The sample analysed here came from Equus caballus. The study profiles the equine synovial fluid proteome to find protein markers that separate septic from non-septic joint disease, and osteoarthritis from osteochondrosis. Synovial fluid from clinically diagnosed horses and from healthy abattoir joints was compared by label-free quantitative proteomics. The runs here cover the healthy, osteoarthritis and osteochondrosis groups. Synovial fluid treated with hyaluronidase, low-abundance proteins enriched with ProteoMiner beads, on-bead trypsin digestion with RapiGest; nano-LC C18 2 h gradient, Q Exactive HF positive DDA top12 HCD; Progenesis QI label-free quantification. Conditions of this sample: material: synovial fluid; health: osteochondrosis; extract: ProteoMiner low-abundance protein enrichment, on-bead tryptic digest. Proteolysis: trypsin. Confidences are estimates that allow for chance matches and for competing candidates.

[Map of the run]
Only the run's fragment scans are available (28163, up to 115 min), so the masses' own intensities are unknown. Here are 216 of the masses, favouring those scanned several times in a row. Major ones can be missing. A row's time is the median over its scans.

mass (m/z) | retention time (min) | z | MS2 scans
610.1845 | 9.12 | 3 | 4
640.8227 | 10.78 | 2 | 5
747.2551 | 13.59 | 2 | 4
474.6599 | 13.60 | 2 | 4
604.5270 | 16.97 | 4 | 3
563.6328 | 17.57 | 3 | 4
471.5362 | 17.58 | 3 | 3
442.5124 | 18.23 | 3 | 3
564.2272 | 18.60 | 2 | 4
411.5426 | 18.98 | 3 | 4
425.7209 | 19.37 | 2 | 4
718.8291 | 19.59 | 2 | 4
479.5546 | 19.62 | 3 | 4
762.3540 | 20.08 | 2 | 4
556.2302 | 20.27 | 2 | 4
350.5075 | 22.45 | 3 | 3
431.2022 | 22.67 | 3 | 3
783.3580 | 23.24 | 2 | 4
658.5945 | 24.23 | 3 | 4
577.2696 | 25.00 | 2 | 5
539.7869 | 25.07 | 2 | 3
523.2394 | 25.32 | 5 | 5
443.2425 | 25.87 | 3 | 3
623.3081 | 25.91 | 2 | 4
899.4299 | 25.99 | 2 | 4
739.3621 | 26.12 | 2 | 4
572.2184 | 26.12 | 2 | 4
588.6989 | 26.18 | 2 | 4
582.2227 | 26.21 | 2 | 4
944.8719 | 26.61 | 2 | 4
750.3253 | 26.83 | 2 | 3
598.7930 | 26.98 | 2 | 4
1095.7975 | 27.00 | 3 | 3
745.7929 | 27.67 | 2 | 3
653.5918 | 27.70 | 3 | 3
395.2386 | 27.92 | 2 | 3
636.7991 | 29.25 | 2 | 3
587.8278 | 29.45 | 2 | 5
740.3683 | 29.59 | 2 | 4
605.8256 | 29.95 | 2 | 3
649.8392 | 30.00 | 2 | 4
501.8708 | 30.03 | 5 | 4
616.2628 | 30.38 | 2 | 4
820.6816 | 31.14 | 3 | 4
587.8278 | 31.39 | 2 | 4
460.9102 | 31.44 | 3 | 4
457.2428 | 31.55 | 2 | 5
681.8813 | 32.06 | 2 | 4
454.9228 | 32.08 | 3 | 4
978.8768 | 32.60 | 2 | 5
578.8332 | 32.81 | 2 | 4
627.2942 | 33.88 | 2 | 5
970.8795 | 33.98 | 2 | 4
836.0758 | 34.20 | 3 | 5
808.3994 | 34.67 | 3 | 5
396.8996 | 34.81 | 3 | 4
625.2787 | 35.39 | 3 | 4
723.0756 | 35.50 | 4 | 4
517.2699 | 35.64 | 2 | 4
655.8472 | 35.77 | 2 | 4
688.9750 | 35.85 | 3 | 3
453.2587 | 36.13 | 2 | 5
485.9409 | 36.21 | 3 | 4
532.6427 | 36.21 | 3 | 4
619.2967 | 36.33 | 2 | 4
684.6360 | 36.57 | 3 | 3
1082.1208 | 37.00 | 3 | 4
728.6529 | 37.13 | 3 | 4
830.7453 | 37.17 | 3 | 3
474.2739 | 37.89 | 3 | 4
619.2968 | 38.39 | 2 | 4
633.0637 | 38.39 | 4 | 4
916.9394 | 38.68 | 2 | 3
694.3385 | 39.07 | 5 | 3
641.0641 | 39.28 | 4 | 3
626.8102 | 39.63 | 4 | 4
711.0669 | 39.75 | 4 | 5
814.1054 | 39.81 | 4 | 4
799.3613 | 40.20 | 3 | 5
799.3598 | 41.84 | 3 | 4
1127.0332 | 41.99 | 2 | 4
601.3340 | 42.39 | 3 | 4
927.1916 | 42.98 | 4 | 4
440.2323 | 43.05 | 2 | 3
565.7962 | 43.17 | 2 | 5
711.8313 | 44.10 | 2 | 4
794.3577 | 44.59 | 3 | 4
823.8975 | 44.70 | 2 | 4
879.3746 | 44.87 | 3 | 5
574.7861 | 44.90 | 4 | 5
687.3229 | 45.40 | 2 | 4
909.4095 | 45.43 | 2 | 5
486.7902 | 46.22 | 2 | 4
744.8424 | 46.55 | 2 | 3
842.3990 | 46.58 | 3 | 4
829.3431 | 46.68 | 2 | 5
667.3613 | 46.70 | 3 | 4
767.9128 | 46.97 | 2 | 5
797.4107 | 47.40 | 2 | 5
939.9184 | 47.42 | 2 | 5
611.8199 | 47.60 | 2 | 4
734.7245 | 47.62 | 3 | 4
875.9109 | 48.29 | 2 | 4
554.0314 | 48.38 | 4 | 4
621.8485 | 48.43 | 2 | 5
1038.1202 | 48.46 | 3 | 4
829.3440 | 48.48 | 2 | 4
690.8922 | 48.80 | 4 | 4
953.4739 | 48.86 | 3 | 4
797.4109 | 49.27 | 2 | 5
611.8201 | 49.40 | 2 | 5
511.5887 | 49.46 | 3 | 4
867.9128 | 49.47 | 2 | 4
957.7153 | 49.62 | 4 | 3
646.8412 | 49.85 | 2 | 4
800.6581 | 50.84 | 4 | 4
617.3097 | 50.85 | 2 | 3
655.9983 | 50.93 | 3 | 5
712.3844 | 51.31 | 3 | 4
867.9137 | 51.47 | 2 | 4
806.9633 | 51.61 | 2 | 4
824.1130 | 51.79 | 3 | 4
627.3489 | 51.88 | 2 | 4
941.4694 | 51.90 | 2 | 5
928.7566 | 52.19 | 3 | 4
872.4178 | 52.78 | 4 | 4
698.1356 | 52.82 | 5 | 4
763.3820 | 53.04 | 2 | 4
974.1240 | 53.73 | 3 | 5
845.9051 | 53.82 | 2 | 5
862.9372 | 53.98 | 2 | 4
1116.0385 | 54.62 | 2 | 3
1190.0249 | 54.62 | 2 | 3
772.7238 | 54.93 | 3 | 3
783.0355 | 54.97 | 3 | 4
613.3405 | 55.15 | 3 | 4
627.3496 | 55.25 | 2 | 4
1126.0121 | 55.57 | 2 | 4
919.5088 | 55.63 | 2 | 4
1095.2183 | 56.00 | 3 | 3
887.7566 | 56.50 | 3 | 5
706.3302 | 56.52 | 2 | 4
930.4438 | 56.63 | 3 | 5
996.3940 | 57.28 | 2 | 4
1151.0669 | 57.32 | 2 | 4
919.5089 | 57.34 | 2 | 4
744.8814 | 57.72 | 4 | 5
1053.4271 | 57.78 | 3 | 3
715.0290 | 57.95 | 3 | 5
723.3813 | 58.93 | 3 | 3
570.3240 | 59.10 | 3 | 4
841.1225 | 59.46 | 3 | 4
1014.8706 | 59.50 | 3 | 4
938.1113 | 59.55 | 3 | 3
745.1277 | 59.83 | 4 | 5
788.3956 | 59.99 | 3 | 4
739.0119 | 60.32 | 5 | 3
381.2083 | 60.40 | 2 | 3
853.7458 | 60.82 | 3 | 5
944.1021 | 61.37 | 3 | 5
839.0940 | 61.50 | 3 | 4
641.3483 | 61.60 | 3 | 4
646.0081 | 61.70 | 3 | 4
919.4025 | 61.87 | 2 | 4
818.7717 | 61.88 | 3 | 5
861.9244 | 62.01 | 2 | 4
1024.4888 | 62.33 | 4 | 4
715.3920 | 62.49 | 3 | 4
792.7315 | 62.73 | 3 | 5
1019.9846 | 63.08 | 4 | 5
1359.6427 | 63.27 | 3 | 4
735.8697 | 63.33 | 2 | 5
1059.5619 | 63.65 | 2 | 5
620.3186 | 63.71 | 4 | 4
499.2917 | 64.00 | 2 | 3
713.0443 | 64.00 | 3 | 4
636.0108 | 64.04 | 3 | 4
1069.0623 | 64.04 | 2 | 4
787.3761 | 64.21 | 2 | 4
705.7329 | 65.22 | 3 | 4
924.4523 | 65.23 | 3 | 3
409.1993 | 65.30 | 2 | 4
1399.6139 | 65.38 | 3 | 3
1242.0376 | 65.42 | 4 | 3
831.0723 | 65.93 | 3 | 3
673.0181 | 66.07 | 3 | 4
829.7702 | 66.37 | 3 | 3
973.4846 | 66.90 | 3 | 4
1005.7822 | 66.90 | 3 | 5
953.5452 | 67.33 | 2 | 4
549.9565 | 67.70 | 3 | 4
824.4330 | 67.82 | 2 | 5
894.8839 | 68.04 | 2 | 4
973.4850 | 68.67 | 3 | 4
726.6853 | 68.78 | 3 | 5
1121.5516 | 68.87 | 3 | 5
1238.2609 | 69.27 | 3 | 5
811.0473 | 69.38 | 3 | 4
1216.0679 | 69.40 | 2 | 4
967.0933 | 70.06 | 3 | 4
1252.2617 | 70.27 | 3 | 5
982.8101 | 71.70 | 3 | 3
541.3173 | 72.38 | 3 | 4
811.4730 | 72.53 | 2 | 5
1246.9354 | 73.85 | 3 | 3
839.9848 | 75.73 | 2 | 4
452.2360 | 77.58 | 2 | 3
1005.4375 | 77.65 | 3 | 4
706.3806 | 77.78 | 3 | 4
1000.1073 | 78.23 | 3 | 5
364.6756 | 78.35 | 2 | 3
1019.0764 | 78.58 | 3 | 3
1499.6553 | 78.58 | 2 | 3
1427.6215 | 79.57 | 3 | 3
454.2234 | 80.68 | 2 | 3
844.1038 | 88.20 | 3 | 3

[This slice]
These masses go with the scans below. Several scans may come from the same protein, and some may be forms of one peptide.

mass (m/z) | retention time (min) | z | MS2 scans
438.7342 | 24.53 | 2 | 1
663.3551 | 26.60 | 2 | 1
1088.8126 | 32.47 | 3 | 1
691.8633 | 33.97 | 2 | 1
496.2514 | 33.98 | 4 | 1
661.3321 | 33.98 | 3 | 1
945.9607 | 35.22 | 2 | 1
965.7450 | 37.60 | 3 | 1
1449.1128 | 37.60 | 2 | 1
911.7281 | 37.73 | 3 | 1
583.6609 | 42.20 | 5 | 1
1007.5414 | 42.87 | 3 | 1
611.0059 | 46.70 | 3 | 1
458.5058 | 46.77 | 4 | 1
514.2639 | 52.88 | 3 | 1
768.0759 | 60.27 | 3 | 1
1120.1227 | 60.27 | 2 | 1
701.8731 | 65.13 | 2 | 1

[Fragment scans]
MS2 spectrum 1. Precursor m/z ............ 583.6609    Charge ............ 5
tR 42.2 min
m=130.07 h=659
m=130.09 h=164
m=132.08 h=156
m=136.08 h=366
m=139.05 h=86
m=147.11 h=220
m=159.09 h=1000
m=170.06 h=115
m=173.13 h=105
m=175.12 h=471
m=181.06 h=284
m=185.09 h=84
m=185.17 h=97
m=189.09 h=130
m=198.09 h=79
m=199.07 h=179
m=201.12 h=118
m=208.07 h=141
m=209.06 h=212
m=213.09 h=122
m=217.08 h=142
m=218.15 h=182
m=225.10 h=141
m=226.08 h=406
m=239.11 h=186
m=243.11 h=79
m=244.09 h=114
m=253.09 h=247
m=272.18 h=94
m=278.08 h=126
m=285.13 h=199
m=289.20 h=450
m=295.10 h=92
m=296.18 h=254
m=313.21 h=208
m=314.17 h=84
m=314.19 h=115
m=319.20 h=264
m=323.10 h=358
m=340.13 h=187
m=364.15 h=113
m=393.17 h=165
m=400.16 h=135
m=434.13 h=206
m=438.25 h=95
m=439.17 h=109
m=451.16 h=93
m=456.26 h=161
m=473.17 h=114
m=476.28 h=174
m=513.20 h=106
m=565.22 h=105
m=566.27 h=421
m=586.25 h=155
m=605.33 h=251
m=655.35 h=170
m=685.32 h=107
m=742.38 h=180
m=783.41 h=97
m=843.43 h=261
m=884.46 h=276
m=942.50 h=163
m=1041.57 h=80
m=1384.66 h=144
Top hit: ENNQC[Carbamidomethyl]FDHWWLSEFHTQAQHTAK (0.90)
Protein: Pregnancy zone protein (LOC100061763, F6REX3)
Identified fragments: {"y1-17": 130.09, "y1": 147.11, "Imm-W": 159.09, "y2-17": 201.12, "y2": 218.15, "b2-18": 226.08, "b2": 244.09, "y3": 319.20, "b3-18": 340.13, "internal SEF": 364.15, "internal FDH": 400.16, "y4-18": 438.25, "internal DHW": 439.17, "y4": 456.26, "y6": 655.35, "y7": 783.41, "y8": 884.46, "y12": 1384.66}

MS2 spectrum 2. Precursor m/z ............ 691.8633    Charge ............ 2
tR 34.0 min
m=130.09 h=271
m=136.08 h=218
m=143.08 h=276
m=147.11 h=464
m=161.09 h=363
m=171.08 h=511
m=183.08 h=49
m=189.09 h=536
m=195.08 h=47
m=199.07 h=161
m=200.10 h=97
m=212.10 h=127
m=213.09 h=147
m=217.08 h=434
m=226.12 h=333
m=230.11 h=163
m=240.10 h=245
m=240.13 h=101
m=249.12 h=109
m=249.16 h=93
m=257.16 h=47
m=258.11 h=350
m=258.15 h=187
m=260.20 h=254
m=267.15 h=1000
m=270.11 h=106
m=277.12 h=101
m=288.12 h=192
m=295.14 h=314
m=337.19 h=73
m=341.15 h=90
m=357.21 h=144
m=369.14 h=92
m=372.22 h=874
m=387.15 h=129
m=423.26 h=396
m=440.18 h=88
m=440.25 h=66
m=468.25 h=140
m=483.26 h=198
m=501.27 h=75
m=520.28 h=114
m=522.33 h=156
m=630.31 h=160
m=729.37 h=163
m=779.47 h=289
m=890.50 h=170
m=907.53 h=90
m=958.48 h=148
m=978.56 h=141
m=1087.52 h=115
Top hit: STSEAQGSLVYIK (0.99)
Protein: Pregnancy zone protein (LOC100061763, F6REX3)
Identified fragments: {"y1-17": 130.09, "Imm-Y": 136.08, "y1": 147.11, "a2": 161.09, "b2-18": 171.08, "b2": 189.09, "internal GSL-18": 240.13, "b3-18": 258.11, "internal GSL": 258.15, "y2": 260.20, "internal SEA-18": 270.11, "internal SEA": 288.12, "internal GSLV": 357.21, "b4-18": 387.15, "y3": 423.26, "y4": 522.33, "y7": 779.47, "y8-17": 890.50, "y8": 907.53, "y9": 978.56}

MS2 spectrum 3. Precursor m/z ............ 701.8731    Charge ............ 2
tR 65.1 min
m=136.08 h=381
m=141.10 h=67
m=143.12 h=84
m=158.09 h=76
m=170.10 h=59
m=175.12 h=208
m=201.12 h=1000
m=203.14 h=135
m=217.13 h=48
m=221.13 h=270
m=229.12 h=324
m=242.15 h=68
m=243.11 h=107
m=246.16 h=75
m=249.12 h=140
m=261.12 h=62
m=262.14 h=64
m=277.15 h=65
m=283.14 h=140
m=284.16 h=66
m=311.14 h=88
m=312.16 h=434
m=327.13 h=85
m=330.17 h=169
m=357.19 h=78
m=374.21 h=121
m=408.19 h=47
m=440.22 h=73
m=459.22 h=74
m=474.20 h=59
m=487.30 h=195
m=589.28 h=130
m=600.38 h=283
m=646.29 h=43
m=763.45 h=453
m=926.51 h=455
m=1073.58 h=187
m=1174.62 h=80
Top hit: DLTFYYLIQAR (0.99)
Protein: Pregnancy zone protein (LOC100061763, F6REX3)
Identified fragments: {"Imm-Y": 136.08, "y1-17": 158.09, "y1": 175.12, "a2": 201.12, "internal TF-28": 221.13, "b2": 229.12, "internal IQ": 242.15, "y2": 246.16, "internal TF": 249.12, "internal YL": 277.15, "internal FY-28": 283.14, "internal FY": 311.14, "b3-18": 312.16, "internal YY": 327.13, "b3": 330.17, "y3-17": 357.19, "y3": 374.21, "internal YYL": 440.22, "b4-18": 459.22, "internal FYY": 474.20, "y4": 487.30, "y5": 600.38, "y6": 763.45, "y7": 926.51, "y8": 1073.58, "y9": 1174.62}

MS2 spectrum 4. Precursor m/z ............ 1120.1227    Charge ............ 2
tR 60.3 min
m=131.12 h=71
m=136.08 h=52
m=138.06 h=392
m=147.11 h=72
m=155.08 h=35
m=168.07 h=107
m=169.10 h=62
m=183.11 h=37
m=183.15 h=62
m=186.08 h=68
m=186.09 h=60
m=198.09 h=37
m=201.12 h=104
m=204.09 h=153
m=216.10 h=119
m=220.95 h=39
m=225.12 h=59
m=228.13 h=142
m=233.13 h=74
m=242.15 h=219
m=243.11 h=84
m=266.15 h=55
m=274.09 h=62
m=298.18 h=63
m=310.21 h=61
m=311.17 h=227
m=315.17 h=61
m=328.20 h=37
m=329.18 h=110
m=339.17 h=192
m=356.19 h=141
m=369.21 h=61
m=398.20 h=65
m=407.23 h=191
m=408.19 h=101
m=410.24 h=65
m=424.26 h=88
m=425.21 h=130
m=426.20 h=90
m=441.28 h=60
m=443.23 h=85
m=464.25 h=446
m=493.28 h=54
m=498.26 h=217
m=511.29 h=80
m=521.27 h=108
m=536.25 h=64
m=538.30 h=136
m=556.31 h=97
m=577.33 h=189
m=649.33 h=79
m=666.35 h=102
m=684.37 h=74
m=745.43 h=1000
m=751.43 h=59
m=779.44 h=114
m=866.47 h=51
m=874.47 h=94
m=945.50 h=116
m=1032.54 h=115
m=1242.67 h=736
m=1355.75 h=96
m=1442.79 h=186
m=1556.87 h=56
Top hit: LQGGLSQLSLPLSAEPALGPYK (0.80); or LQGGSLQLSLPLSAEPALGPYK (0.20)
These differ by one swap of neighbours.
Protein: Pregnancy zone protein (LOC100061763, F6REX3), if the peptide is right
Identified fragments (first sequence): {"Imm-Y": 136.08, "y1": 147.11, "internal GP": 155.08, "internal PA": 169.10, "internal LS-18": 183.11, "internal QG": 186.09, "internal SQ-18": 198.09, "internal LS": 201.12, "internal SQ": 216.10, "b2-17": 225.12, "internal GGL": 228.13, "b2": 242.15, "internal QGG": 243.11, "internal SLP": 298.18, "internal LSQ-18": 311.17, "internal GGLS": 315.17, "a4": 328.20, "internal LSQ": 329.18, "b4-17": 339.17, "b4": 356.19, "internal PLSA": 369.21, "y3": 407.23, "y4": 464.25, "internal PLSAE": 498.26, "b6-18": 538.30, "b6": 556.31, "y5": 577.33, "b7": 684.37, "y7": 745.43, "b8-18": 779.44, "b9-18": 866.47, "y8": 874.47, "y9": 945.50, "y10": 1032.54, "y12": 1242.67, "y13": 1355.75, "y14": 1442.79}

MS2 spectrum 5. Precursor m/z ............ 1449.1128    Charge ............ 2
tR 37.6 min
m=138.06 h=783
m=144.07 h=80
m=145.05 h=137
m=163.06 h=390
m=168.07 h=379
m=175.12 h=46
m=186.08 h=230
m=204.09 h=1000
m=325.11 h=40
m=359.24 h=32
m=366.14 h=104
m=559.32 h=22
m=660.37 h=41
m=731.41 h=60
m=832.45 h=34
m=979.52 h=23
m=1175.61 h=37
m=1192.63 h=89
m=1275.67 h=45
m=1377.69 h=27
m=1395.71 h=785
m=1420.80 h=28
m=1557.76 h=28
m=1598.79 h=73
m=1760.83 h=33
Top hit: VN[Glycan:HexNAc2Hex8]FTATAEALR via the M+2 peak (0.90)
Protein: Pregnancy zone protein (LOC100061763, F6REX3)
Identified fragments: {"ox HexNAc fragment": 138.06, "ox HexNAc fragment": 144.07, "ox HexNAc-2H2O": 168.07, "y1": 175.12, "ox HexNAc-H2O": 186.08, "ox HexNAc": 204.09, "y3": 359.24, "ox HexHexNAc": 366.14, "y5": 559.32, "y6": 660.37, "y7": 731.41, "y8": 832.45, "y9": 979.52, "Y0": 1192.63, "Y1": 1395.71, "Y2": 1598.79, "Y3": 1760.83}

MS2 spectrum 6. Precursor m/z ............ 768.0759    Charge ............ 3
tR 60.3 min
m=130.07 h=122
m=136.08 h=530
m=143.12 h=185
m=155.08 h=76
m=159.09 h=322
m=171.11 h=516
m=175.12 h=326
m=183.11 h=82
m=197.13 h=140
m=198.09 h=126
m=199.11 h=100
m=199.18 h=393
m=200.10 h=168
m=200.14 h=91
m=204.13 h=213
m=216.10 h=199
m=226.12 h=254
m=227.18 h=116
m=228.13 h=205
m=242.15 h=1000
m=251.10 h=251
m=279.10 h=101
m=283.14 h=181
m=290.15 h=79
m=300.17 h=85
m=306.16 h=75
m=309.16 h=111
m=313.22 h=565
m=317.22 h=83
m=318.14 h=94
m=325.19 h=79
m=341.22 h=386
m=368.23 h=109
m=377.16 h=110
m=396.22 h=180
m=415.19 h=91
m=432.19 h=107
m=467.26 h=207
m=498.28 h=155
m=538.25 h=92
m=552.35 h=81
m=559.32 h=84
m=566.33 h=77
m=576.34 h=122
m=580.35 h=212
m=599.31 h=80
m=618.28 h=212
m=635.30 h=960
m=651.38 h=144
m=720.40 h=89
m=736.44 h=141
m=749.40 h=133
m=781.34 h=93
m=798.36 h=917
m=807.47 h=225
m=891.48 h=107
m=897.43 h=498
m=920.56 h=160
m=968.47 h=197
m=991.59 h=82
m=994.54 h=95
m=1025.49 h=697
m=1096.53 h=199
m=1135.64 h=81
Top hit: LGAVPQGLALASGAAGAVYPTMMR (0.99)
Protein: Pregnancy zone protein (LOC100061763, F6REX3)
Identified fragments: {"Imm-Y": 136.08, "a2": 143.12, "b2": 171.11, "y1": 175.12, "internal VP": 197.13, "internal ASG-18": 198.09, "internal PT": 199.11, "internal GAA": 200.10, "internal ASG": 216.10, "internal PQ": 226.12, "internal GAV": 228.13, "b3": 242.15, "internal PQG": 283.14, "y2": 306.16, "a4": 313.22, "internal VPQ": 325.19, "b4": 341.22, "internal AVPQ": 396.22, "internal PQGLA": 467.26, "y4": 538.25, "b6": 566.33, "internal PQGLAL": 580.35, "y5-17": 618.28, "y5": 635.30, "b8": 736.44, "y6-17": 781.34, "y6": 798.36, "b9": 807.47, "y7": 897.43, "b10": 920.56, "y8": 968.47, "b11": 991.59, "y9": 1025.49, "y10": 1096.53, "b13": 1135.64}

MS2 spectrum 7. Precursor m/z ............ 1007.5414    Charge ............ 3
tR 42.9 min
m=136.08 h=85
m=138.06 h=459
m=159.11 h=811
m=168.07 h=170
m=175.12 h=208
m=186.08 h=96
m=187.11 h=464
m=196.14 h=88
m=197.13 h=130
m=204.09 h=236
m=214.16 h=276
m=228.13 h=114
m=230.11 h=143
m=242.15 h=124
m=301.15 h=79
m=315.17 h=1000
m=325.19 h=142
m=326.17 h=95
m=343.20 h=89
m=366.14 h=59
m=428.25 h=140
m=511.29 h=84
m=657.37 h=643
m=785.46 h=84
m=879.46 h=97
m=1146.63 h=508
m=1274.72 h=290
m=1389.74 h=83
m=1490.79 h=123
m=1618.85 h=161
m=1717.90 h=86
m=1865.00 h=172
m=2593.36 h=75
Top hit: SVQITQAESLVFVQTDKPTYKPGQTVR (0.99)
Protein: Pregnancy zone protein (LOC100061763, F6REX3)
Identified fragments: {"Imm-Y": 136.08, "a2": 159.11, "y1": 175.12, "b2": 187.11, "internal QI-28": 214.16, "internal VQ": 228.13, "internal TQ": 230.11, "internal QI": 242.15, "internal TQA": 301.15, "b3": 315.17, "internal QIT-18": 325.19, "internal QIT": 343.20, "b4": 428.25, "b5-18": 511.29, "y7": 785.46, "y10": 1146.63, "y11": 1274.72, "y12": 1389.74, "y13": 1490.79, "y14": 1618.85, "y16": 1865.00, "y23": 2593.36}

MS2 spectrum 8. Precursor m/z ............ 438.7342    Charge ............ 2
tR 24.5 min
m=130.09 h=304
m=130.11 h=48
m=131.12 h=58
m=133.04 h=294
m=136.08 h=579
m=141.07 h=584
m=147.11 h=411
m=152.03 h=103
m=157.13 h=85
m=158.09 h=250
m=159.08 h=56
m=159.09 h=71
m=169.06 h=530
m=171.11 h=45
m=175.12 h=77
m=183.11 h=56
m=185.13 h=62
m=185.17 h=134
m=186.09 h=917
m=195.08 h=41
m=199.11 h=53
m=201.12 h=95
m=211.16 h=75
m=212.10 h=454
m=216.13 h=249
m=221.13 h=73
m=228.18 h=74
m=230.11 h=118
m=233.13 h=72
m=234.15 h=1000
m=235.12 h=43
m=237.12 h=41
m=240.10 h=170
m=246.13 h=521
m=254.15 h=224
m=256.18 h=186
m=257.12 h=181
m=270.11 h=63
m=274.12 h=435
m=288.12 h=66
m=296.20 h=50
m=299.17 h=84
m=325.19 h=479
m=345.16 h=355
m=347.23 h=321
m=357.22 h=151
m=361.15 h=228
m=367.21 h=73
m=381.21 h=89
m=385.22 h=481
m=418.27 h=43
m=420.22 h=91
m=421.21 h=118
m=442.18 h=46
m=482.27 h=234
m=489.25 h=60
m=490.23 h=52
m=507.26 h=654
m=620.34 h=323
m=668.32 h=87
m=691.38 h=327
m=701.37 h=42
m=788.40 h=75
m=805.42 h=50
Top hit: ANALC[Carbamidomethyl]LSK (0.99)
Protein: Pregnancy zone protein (LOC100061763, F6REX3)
Identified fragments: {"y1-17": 130.09, "Imm-C(cam)": 133.04, "y1": 147.11, "internal AL-28": 157.13, "a2": 158.09, "b2-17": 169.06, "internal LS-18": 183.11, "internal AL": 185.13, "b2": 186.09, "internal LS": 201.12, "y2-18": 216.13, "y2": 234.15, "b3-17": 240.10, "internal LC[Carbamidomethyl]-28": 246.13, "b3": 257.12, "internal LC[Carbamidomethyl]": 274.12, "internal NAL": 299.17, "internal ALC[Carbamidomethyl]": 345.16, "y3": 347.23, "internal C[Carbamidomethyl]LS": 361.15, "y4-18": 489.25, "y4-17": 490.23, "y4": 507.26, "y5": 620.34, "y6": 691.38, "y7-17": 788.40, "y7": 805.42}
Apparently also in the isolation window: RVEPYGETFSK [z=3] - b2 256.18, y3 381.21, b3 385.22, b4 482.27, y6 668.32

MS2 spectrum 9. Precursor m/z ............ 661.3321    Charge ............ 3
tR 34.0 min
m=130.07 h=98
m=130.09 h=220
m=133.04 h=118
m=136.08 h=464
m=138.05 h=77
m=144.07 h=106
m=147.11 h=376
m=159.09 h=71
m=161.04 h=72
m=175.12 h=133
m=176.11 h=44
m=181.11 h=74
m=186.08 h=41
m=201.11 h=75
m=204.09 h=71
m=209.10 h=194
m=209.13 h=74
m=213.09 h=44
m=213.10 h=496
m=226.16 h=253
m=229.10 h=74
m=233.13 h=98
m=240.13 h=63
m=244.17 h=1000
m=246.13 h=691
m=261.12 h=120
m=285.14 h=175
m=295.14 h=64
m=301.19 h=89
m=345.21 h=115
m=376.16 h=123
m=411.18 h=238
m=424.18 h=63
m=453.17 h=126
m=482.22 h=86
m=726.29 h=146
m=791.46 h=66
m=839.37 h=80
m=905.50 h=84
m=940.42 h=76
Top hit: C[Carbamidomethyl]IHAEDITHNGIIYTPK (0.99)
Protein: Pregnancy zone protein (LOC100061763, F6REX3)
Identified fragments: {"y1-17": 130.09, "a1": 133.04, "Imm-Y": 136.08, "y1": 147.11, "internal HA-28": 181.11, "internal HA": 209.10, "y2-18": 226.16, "y2": 244.17, "a2": 246.13, "y3": 345.21, "b3": 411.18, "internal HAED": 453.17, "b4": 482.22, "b6": 726.29, "y7": 791.46, "b7": 839.37, "y8": 905.50, "b8": 940.42}

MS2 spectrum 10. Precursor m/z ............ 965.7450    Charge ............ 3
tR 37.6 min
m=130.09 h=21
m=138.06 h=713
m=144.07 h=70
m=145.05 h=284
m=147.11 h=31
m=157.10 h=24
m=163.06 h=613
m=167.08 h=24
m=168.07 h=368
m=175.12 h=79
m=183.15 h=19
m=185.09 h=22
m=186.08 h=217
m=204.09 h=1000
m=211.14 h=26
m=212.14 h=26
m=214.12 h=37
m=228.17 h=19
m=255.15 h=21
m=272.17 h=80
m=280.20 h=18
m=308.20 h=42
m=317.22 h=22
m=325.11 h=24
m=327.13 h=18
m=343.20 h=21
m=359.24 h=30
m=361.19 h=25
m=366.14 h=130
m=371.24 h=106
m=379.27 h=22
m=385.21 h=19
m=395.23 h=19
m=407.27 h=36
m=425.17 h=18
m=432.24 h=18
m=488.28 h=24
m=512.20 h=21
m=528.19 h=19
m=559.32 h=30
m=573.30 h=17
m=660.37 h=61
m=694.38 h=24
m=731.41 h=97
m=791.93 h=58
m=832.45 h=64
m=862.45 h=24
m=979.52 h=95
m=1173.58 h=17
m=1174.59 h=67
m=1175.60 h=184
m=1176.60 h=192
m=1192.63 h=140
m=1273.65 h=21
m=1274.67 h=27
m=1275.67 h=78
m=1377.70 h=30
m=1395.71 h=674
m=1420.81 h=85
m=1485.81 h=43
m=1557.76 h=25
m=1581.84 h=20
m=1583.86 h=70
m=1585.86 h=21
Top hit: VNFTATAEALR with an N-glycan of about 1703 Da, composition not settled (0.90)
Protein: Pregnancy zone protein (LOC100061763, F6REX3)
Identified fragments: {"ox HexNAc fragment": 138.06, "ox HexNAc fragment": 144.07, "ox HexNAc-2H2O": 168.07, "y1": 175.12, "ox HexNAc-H2O": 186.08, "ox HexNAc": 204.09, "b2": 214.12, "y3": 359.24, "b3": 361.19, "ox HexHexNAc": 366.14, "internal AEAL": 385.21, "y4": 488.28, "ox Hex2HexNAc": 528.19, "y5": 559.32, "y6": 660.37, "y7": 731.41, "y8": 832.45, "y9": 979.52, "Y0": 1192.63, "Y1": 1395.71}

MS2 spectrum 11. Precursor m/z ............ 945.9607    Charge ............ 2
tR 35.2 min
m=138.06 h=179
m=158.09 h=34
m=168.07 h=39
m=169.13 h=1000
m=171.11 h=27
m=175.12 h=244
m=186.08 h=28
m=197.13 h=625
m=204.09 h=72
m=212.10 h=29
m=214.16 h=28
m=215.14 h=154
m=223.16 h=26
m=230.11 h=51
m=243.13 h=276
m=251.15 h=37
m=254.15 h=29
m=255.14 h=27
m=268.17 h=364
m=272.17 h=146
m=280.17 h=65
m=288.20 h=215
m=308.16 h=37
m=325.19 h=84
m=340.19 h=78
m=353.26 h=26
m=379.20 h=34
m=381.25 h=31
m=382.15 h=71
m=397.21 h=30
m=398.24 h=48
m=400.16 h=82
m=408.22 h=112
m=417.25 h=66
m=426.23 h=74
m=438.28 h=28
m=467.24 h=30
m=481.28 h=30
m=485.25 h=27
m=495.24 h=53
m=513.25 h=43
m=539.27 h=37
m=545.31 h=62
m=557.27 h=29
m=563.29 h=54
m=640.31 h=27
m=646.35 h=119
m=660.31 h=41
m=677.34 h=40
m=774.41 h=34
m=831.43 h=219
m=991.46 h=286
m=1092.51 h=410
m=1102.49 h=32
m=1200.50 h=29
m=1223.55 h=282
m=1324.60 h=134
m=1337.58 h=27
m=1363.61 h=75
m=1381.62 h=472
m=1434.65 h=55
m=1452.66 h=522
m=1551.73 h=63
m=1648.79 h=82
Top hit: LEPVAGTMTC[Carbamidomethyl]GQTQEIR (0.99)
Protein: Pregnancy zone protein (LOC100061763, F6REX3)
Identified fragments: {"y1-17": 158.09, "internal PV-28": 169.13, "internal VA": 171.11, "y1": 175.12, "internal PV": 197.13, "internal QT-18": 212.10, "a2": 215.14, "internal QT": 230.11, "b2": 243.13, "internal PVA": 268.17, "y2": 288.20, "internal PVAG": 325.19, "b3": 340.19, "internal EPVA": 397.21, "y3": 417.25, "internal PVAGT": 426.23, "y4": 545.31, "internal PVAGTM": 557.27, "y5": 646.35, "y6": 774.41, "y7": 831.43, "y8": 991.46, "y9": 1092.51, "y10": 1223.55, "y11": 1324.60, "y12-18": 1363.61, "y12": 1381.62, "y13-18": 1434.65, "y13": 1452.66, "y14": 1551.73, "y15": 1648.79}

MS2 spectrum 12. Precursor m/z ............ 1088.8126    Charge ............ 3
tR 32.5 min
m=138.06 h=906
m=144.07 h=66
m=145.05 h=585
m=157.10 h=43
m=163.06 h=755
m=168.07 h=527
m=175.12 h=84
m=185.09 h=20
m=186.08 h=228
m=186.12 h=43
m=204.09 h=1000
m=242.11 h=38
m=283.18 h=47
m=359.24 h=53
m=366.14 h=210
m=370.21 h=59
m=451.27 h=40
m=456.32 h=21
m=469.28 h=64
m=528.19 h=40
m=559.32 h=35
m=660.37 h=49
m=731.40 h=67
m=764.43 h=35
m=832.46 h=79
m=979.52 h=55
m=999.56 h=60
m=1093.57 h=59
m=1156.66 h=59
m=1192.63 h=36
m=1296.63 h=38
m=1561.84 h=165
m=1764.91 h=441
Top hit: SPGKVN[Glycan:HexNAc2Hex8]FTATAEALR (0.90)
Protein: Pregnancy zone protein (LOC100061763, F6REX3)
Identified fragments: {"ox HexNAc fragment": 138.06, "ox HexNAc fragment": 144.07, "a2": 157.10, "ox HexNAc-2H2O": 168.07, "y1": 175.12, "b2": 185.09, "ox HexNAc-H2O": 186.08, "internal GK": 186.12, "ox HexNAc": 204.09, "b3": 242.11, "internal PGK": 283.18, "y3": 359.24, "ox HexHexNAc": 366.14, "b4": 370.21, "b5-18": 451.27, "b5": 469.28, "ox Hex2HexNAc": 528.19, "y5": 559.32, "y6": 660.37, "y7": 731.40, "y8": 832.46, "y9": 979.52, "y10": 1093.57, "y11": 1192.63, "Y0": 1561.84, "Y1": 1764.91}

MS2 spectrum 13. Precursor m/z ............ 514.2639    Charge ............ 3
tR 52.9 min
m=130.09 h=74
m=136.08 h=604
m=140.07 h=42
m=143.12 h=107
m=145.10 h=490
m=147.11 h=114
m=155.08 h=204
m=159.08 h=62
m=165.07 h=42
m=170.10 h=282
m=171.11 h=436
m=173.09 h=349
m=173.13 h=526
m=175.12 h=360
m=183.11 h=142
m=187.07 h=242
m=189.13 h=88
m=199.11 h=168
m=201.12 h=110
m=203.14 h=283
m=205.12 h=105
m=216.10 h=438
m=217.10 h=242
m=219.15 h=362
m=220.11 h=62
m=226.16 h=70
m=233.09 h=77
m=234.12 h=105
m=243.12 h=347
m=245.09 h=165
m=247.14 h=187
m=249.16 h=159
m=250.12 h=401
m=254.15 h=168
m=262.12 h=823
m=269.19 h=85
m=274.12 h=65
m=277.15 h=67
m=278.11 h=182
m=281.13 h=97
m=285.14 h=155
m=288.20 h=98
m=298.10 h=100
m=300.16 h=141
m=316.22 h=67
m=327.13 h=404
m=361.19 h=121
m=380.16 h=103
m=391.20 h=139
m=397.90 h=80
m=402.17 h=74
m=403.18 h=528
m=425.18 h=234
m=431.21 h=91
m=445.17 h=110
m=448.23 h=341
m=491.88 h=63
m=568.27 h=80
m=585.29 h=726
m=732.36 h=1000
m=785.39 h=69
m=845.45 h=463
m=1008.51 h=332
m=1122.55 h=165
Top hit: ATVFNYLFHC[Carbamidomethyl]IR (0.99)
Protein: Pregnancy zone protein (LOC100061763, F6REX3)
Identified fragments: {"Imm-Y": 136.08, "a2": 145.10, "b2-18": 155.08, "b2": 173.09, "y1": 175.12, "b3-18": 254.15, "y2": 288.20, "internal VFN": 361.19, "internal NYL": 391.20, "internal FNY": 425.18, "y3-17": 431.21, "internal FHC[Carbamidomethyl]": 445.17, "y3": 448.23, "y4-17": 568.27, "y4": 585.29, "y5": 732.36, "y6": 845.45, "y7": 1008.51, "y8": 1122.55}

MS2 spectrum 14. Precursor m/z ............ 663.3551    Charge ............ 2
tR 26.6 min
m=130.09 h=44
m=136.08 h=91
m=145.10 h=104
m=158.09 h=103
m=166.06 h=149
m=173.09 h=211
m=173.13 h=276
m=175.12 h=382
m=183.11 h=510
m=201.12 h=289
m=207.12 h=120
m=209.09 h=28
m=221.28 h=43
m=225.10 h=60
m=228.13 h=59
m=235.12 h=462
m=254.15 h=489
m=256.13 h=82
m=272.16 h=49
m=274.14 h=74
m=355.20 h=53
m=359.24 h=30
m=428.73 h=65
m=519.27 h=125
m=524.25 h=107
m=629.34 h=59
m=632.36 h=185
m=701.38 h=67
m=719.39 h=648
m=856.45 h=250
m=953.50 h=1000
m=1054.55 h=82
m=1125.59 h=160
Top hit: VTATPHSLC[Carbamidomethyl]ALR (0.99)
Protein: Pregnancy zone protein (LOC100061763, F6REX3)
Identified fragments: {"internal TA-28": 145.10, "y1-17": 158.09, "internal TA": 173.09, "a2": 173.13, "y1": 175.12, "b2-18": 183.11, "b2": 201.12, "internal PH-28": 207.12, "internal HS": 225.10, "internal PH": 235.12, "b3-18": 254.15, "internal TAT-18": 256.13, "b3": 272.16, "internal TAT": 274.14, "b4-18": 355.20, "y3": 359.24, "y7^2": 428.73, "y4": 519.27, "y5": 632.36, "y6-18": 701.38, "y6": 719.39, "y7": 856.45, "y8": 953.50, "y9": 1054.55, "y10": 1125.59}

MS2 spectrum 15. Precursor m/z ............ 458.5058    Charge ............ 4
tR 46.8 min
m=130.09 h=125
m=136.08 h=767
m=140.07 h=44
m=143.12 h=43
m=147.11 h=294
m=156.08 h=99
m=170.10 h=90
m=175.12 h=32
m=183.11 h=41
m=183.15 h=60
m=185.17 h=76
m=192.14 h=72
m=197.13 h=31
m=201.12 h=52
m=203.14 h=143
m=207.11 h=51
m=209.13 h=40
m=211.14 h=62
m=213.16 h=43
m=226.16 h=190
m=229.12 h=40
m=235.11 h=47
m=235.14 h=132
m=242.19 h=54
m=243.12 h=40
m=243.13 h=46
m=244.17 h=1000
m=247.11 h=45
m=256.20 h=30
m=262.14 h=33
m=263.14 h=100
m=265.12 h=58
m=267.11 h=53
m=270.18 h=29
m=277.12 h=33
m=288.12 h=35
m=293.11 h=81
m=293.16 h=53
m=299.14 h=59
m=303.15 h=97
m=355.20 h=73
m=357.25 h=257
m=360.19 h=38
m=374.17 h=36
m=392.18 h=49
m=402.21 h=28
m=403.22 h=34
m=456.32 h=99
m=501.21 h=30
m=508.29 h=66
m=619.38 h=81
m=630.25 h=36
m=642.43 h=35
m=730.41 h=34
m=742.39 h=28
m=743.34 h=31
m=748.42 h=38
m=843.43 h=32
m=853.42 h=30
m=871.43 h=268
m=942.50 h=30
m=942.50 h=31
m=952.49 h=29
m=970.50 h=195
Top hit: KIEHSFEVIEYVLPK (0.99)
Protein: Pregnancy zone protein (LOC100061763, F6REX3)
Identified fragments: {"y1-17": 130.09, "Imm-Y": 136.08, "y1": 147.11, "internal LP-28": 183.15, "internal VI-28": 185.17, "internal EV-28": 201.12, "internal SF-28": 207.11, "internal LP": 211.14, "internal VI": 213.16, "y2-18": 226.16, "internal EV": 229.12, "internal SF": 235.11, "internal YV-28": 235.14, "b2": 242.19, "internal IE": 243.13, "y2": 244.17, "internal YV": 263.14, "internal EY-28": 265.12, "internal EH": 267.11, "internal FE": 277.12, "internal EY": 293.11, "y3": 357.25, "internal EYV-18": 374.17, "internal EYV": 392.18, "y4": 456.32, "internal EHSF": 501.21, "b4": 508.29, "y5": 619.38, "y6-18": 730.41, "b6": 742.39, "y6": 748.42, "a7": 843.43, "b7-18": 853.42, "b7": 871.43, "a8": 942.50, "b8-18": 952.49, "b8": 970.50}

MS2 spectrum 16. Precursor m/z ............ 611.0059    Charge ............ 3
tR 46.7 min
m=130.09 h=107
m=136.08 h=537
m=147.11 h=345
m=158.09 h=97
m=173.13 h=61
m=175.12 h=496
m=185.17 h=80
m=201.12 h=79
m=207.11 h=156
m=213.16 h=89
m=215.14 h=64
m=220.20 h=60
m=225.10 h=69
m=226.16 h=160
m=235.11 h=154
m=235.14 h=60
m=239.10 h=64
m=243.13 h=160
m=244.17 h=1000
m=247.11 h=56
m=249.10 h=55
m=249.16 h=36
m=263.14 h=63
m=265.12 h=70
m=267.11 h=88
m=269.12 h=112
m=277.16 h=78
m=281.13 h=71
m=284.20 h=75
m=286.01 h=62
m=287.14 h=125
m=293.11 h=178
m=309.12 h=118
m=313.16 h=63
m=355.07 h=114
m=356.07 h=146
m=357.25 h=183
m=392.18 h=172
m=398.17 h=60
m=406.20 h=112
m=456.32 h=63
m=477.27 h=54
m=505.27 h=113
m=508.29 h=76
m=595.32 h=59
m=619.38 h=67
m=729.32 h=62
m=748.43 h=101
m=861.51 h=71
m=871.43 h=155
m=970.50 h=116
The same neutral mass as scan 15, at another charge and at about the same time. Shared peaks include that scan's b7, b8, y1, y2, y3, y4, y5 and y6.
Top hit: KIEHSFEVIEYVLPK (0.99)
Protein: Pregnancy zone protein (LOC100061763, F6REX3)
Identified fragments: {"y1-17": 130.09, "Imm-Y": 136.08, "y1": 147.11, "internal VI-28": 185.17, "internal SF-28": 207.11, "internal VI": 213.16, "internal IE-28": 215.14, "internal HS": 225.10, "y2-18": 226.16, "internal SF": 235.11, "internal YV-28": 235.14, "internal IE": 243.13, "y2": 244.17, "internal EH-18": 249.10, "internal YV": 263.14, "internal EY-28": 265.12, "internal EH": 267.11, "internal EY": 293.11, "y3": 357.25, "internal EYV": 392.18, "internal IEY": 406.20, "y4": 456.32, "internal VIEY": 505.27, "b4": 508.29, "b5": 595.32, "y5": 619.38, "y6": 748.43, "y7": 861.51, "b7": 871.43, "b8": 970.50}

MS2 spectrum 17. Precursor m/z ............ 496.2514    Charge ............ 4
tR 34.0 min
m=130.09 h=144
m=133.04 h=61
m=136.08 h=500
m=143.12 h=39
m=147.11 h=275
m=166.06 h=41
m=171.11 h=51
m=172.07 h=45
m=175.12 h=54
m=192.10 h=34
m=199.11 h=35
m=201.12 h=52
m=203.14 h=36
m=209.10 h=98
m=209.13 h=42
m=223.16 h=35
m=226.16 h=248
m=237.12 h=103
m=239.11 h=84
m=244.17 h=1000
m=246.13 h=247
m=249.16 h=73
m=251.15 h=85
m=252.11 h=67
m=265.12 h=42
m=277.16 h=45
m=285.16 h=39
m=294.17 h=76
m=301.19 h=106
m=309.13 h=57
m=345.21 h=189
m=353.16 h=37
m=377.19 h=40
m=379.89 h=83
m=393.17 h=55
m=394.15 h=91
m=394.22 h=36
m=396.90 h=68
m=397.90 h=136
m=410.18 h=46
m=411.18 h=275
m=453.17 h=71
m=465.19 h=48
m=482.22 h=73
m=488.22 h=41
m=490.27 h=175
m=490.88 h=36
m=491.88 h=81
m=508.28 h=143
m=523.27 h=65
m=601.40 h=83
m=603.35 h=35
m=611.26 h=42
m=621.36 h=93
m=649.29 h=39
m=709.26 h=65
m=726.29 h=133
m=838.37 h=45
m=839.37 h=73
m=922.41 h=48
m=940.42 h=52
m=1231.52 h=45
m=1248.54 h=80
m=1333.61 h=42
The same neutral mass as scan 9, in a different charge state and at about the same time. Shared peaks include scan 9's b3, b4, b6, b7, b8, y1, y2 and y3.
Top hit: C[Carbamidomethyl]IHAEDITHNGIIYTPK (0.99)
Protein: Pregnancy zone protein (LOC100061763, F6REX3)
Identified fragments: {"y1-17": 130.09, "a1": 133.04, "Imm-Y": 136.08, "internal GI-28": 143.12, "y1": 147.11, "internal GI": 171.11, "internal NG": 172.07, "internal TP": 199.11, "internal HA": 209.10, "internal IH-28": 223.16, "y2-18": 226.16, "internal YT-28": 237.12, "internal TH": 239.11, "y2": 244.17, "a2": 246.13, "internal IY-28": 249.16, "internal IH": 251.15, "internal HN": 252.11, "internal YT": 265.12, "internal IY": 277.16, "internal NGI": 285.16, "internal HNG": 309.13, "y3": 345.21, "internal THN": 353.16, "b3-18": 393.17, "internal THNG": 410.18, "b3": 411.18, "internal HAED": 453.17, "b4": 482.22, "y4-18": 490.27, "y4": 508.28, "y5-18": 603.35, "b5": 611.26, "y5": 621.36, "b6": 726.29, "b7": 839.37, "b8-18": 922.41, "b8": 940.42, "b11-17": 1231.52, "b11": 1248.54}

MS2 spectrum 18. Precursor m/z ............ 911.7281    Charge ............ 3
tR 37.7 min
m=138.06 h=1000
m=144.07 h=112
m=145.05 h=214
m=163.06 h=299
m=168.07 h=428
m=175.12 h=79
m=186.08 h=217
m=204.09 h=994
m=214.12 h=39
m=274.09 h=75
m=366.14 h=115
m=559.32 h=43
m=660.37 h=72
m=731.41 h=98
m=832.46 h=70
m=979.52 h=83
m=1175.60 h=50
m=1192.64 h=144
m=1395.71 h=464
Top hit: VN[Glycan:HexNAc2Hex7]FTATAEALR (0.90)
Protein: Pregnancy zone protein (LOC100061763, F6REX3)
Identified fragments: {"ox HexNAc fragment": 138.06, "ox HexNAc fragment": 144.07, "ox HexNAc-2H2O": 168.07, "y1": 175.12, "ox HexNAc-H2O": 186.08, "ox HexNAc": 204.09, "b2": 214.12, "ox HexHexNAc": 366.14, "y5": 559.32, "y6": 660.37, "y7": 731.41, "y8": 832.46, "y9": 979.52, "Y0": 1192.64, "Y1": 1395.71}

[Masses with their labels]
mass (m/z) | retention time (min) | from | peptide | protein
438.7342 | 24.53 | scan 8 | ANALC[Carbamidomethyl]LSK | Pregnancy zone protein (F6REX3)
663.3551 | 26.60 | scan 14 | VTATPHSLC[Carbamidomethyl]ALR | Pregnancy zone protein (F6REX3)
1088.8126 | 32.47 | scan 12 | SPGKVN[Glycan:HexNAc2Hex8]FTATAEALR | Pregnancy zone protein (F6REX3)
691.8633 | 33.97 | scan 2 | STSEAQGSLVYIK | Pregnancy zone protein (F6REX3)
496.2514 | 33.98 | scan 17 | C[Carbamidomethyl]IHAEDITHNGIIYTPK | Pregnancy zone protein (F6REX3)
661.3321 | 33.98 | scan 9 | C[Carbamidomethyl]IHAEDITHNGIIYTPK | Pregnancy zone protein (F6REX3)
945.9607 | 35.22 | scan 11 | LEPVAGTMTC[Carbamidomethyl]GQTQEIR | Pregnancy zone protein (F6REX3)
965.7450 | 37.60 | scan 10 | VNFTATAEALR, glycosylated (about 1703 Da of glycan, composition uncertain) | Pregnancy zone protein (F6REX3)
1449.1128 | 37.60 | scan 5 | VN[Glycan:HexNAc2Hex8]FTATAEALR via the M+2 peak | Pregnancy zone protein (F6REX3)
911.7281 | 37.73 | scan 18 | VN[Glycan:HexNAc2Hex7]FTATAEALR | Pregnancy zone protein (F6REX3)
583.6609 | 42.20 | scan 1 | ENNQC[Carbamidomethyl]FDHWWLSEFHTQAQHTAK | Pregnancy zone protein (F6REX3)
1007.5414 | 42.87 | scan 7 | SVQITQAESLVFVQTDKPTYKPGQTVR | Pregnancy zone protein (F6REX3)
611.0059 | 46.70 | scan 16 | KIEHSFEVIEYVLPK | Pregnancy zone protein (F6REX3)
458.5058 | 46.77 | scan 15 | KIEHSFEVIEYVLPK | Pregnancy zone protein (F6REX3)
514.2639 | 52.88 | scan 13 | ATVFNYLFHC[Carbamidomethyl]IR | Pregnancy zone protein (F6REX3)
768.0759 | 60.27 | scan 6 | LGAVPQGLALASGAAGAVYPTMMR | Pregnancy zone protein (F6REX3)
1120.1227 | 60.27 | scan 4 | LQGGLSQLSLPLSAEPALGPYK (uncertain) | Pregnancy zone protein (F6REX3), if the peptide is right
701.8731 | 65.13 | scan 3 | DLTFYYLIQAR | Pregnancy zone protein (F6REX3)

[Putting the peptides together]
- Scans 1, 2, 3, 5, 6, 7, 8, 9, 10, 11, 12, 13, 14, 15, 16, 17 and 18: 13 peptides of Pregnancy zone protein (LOC100061763, F6REX3). These scans cover residues 116-142, 211-225, 425-447, 459-475, 490-500, 585-596, 641-657, 702-725, 773-780, 818-829, 870-884 and 1140-1152 of its 1477 residues. Scan 4 may belong here too.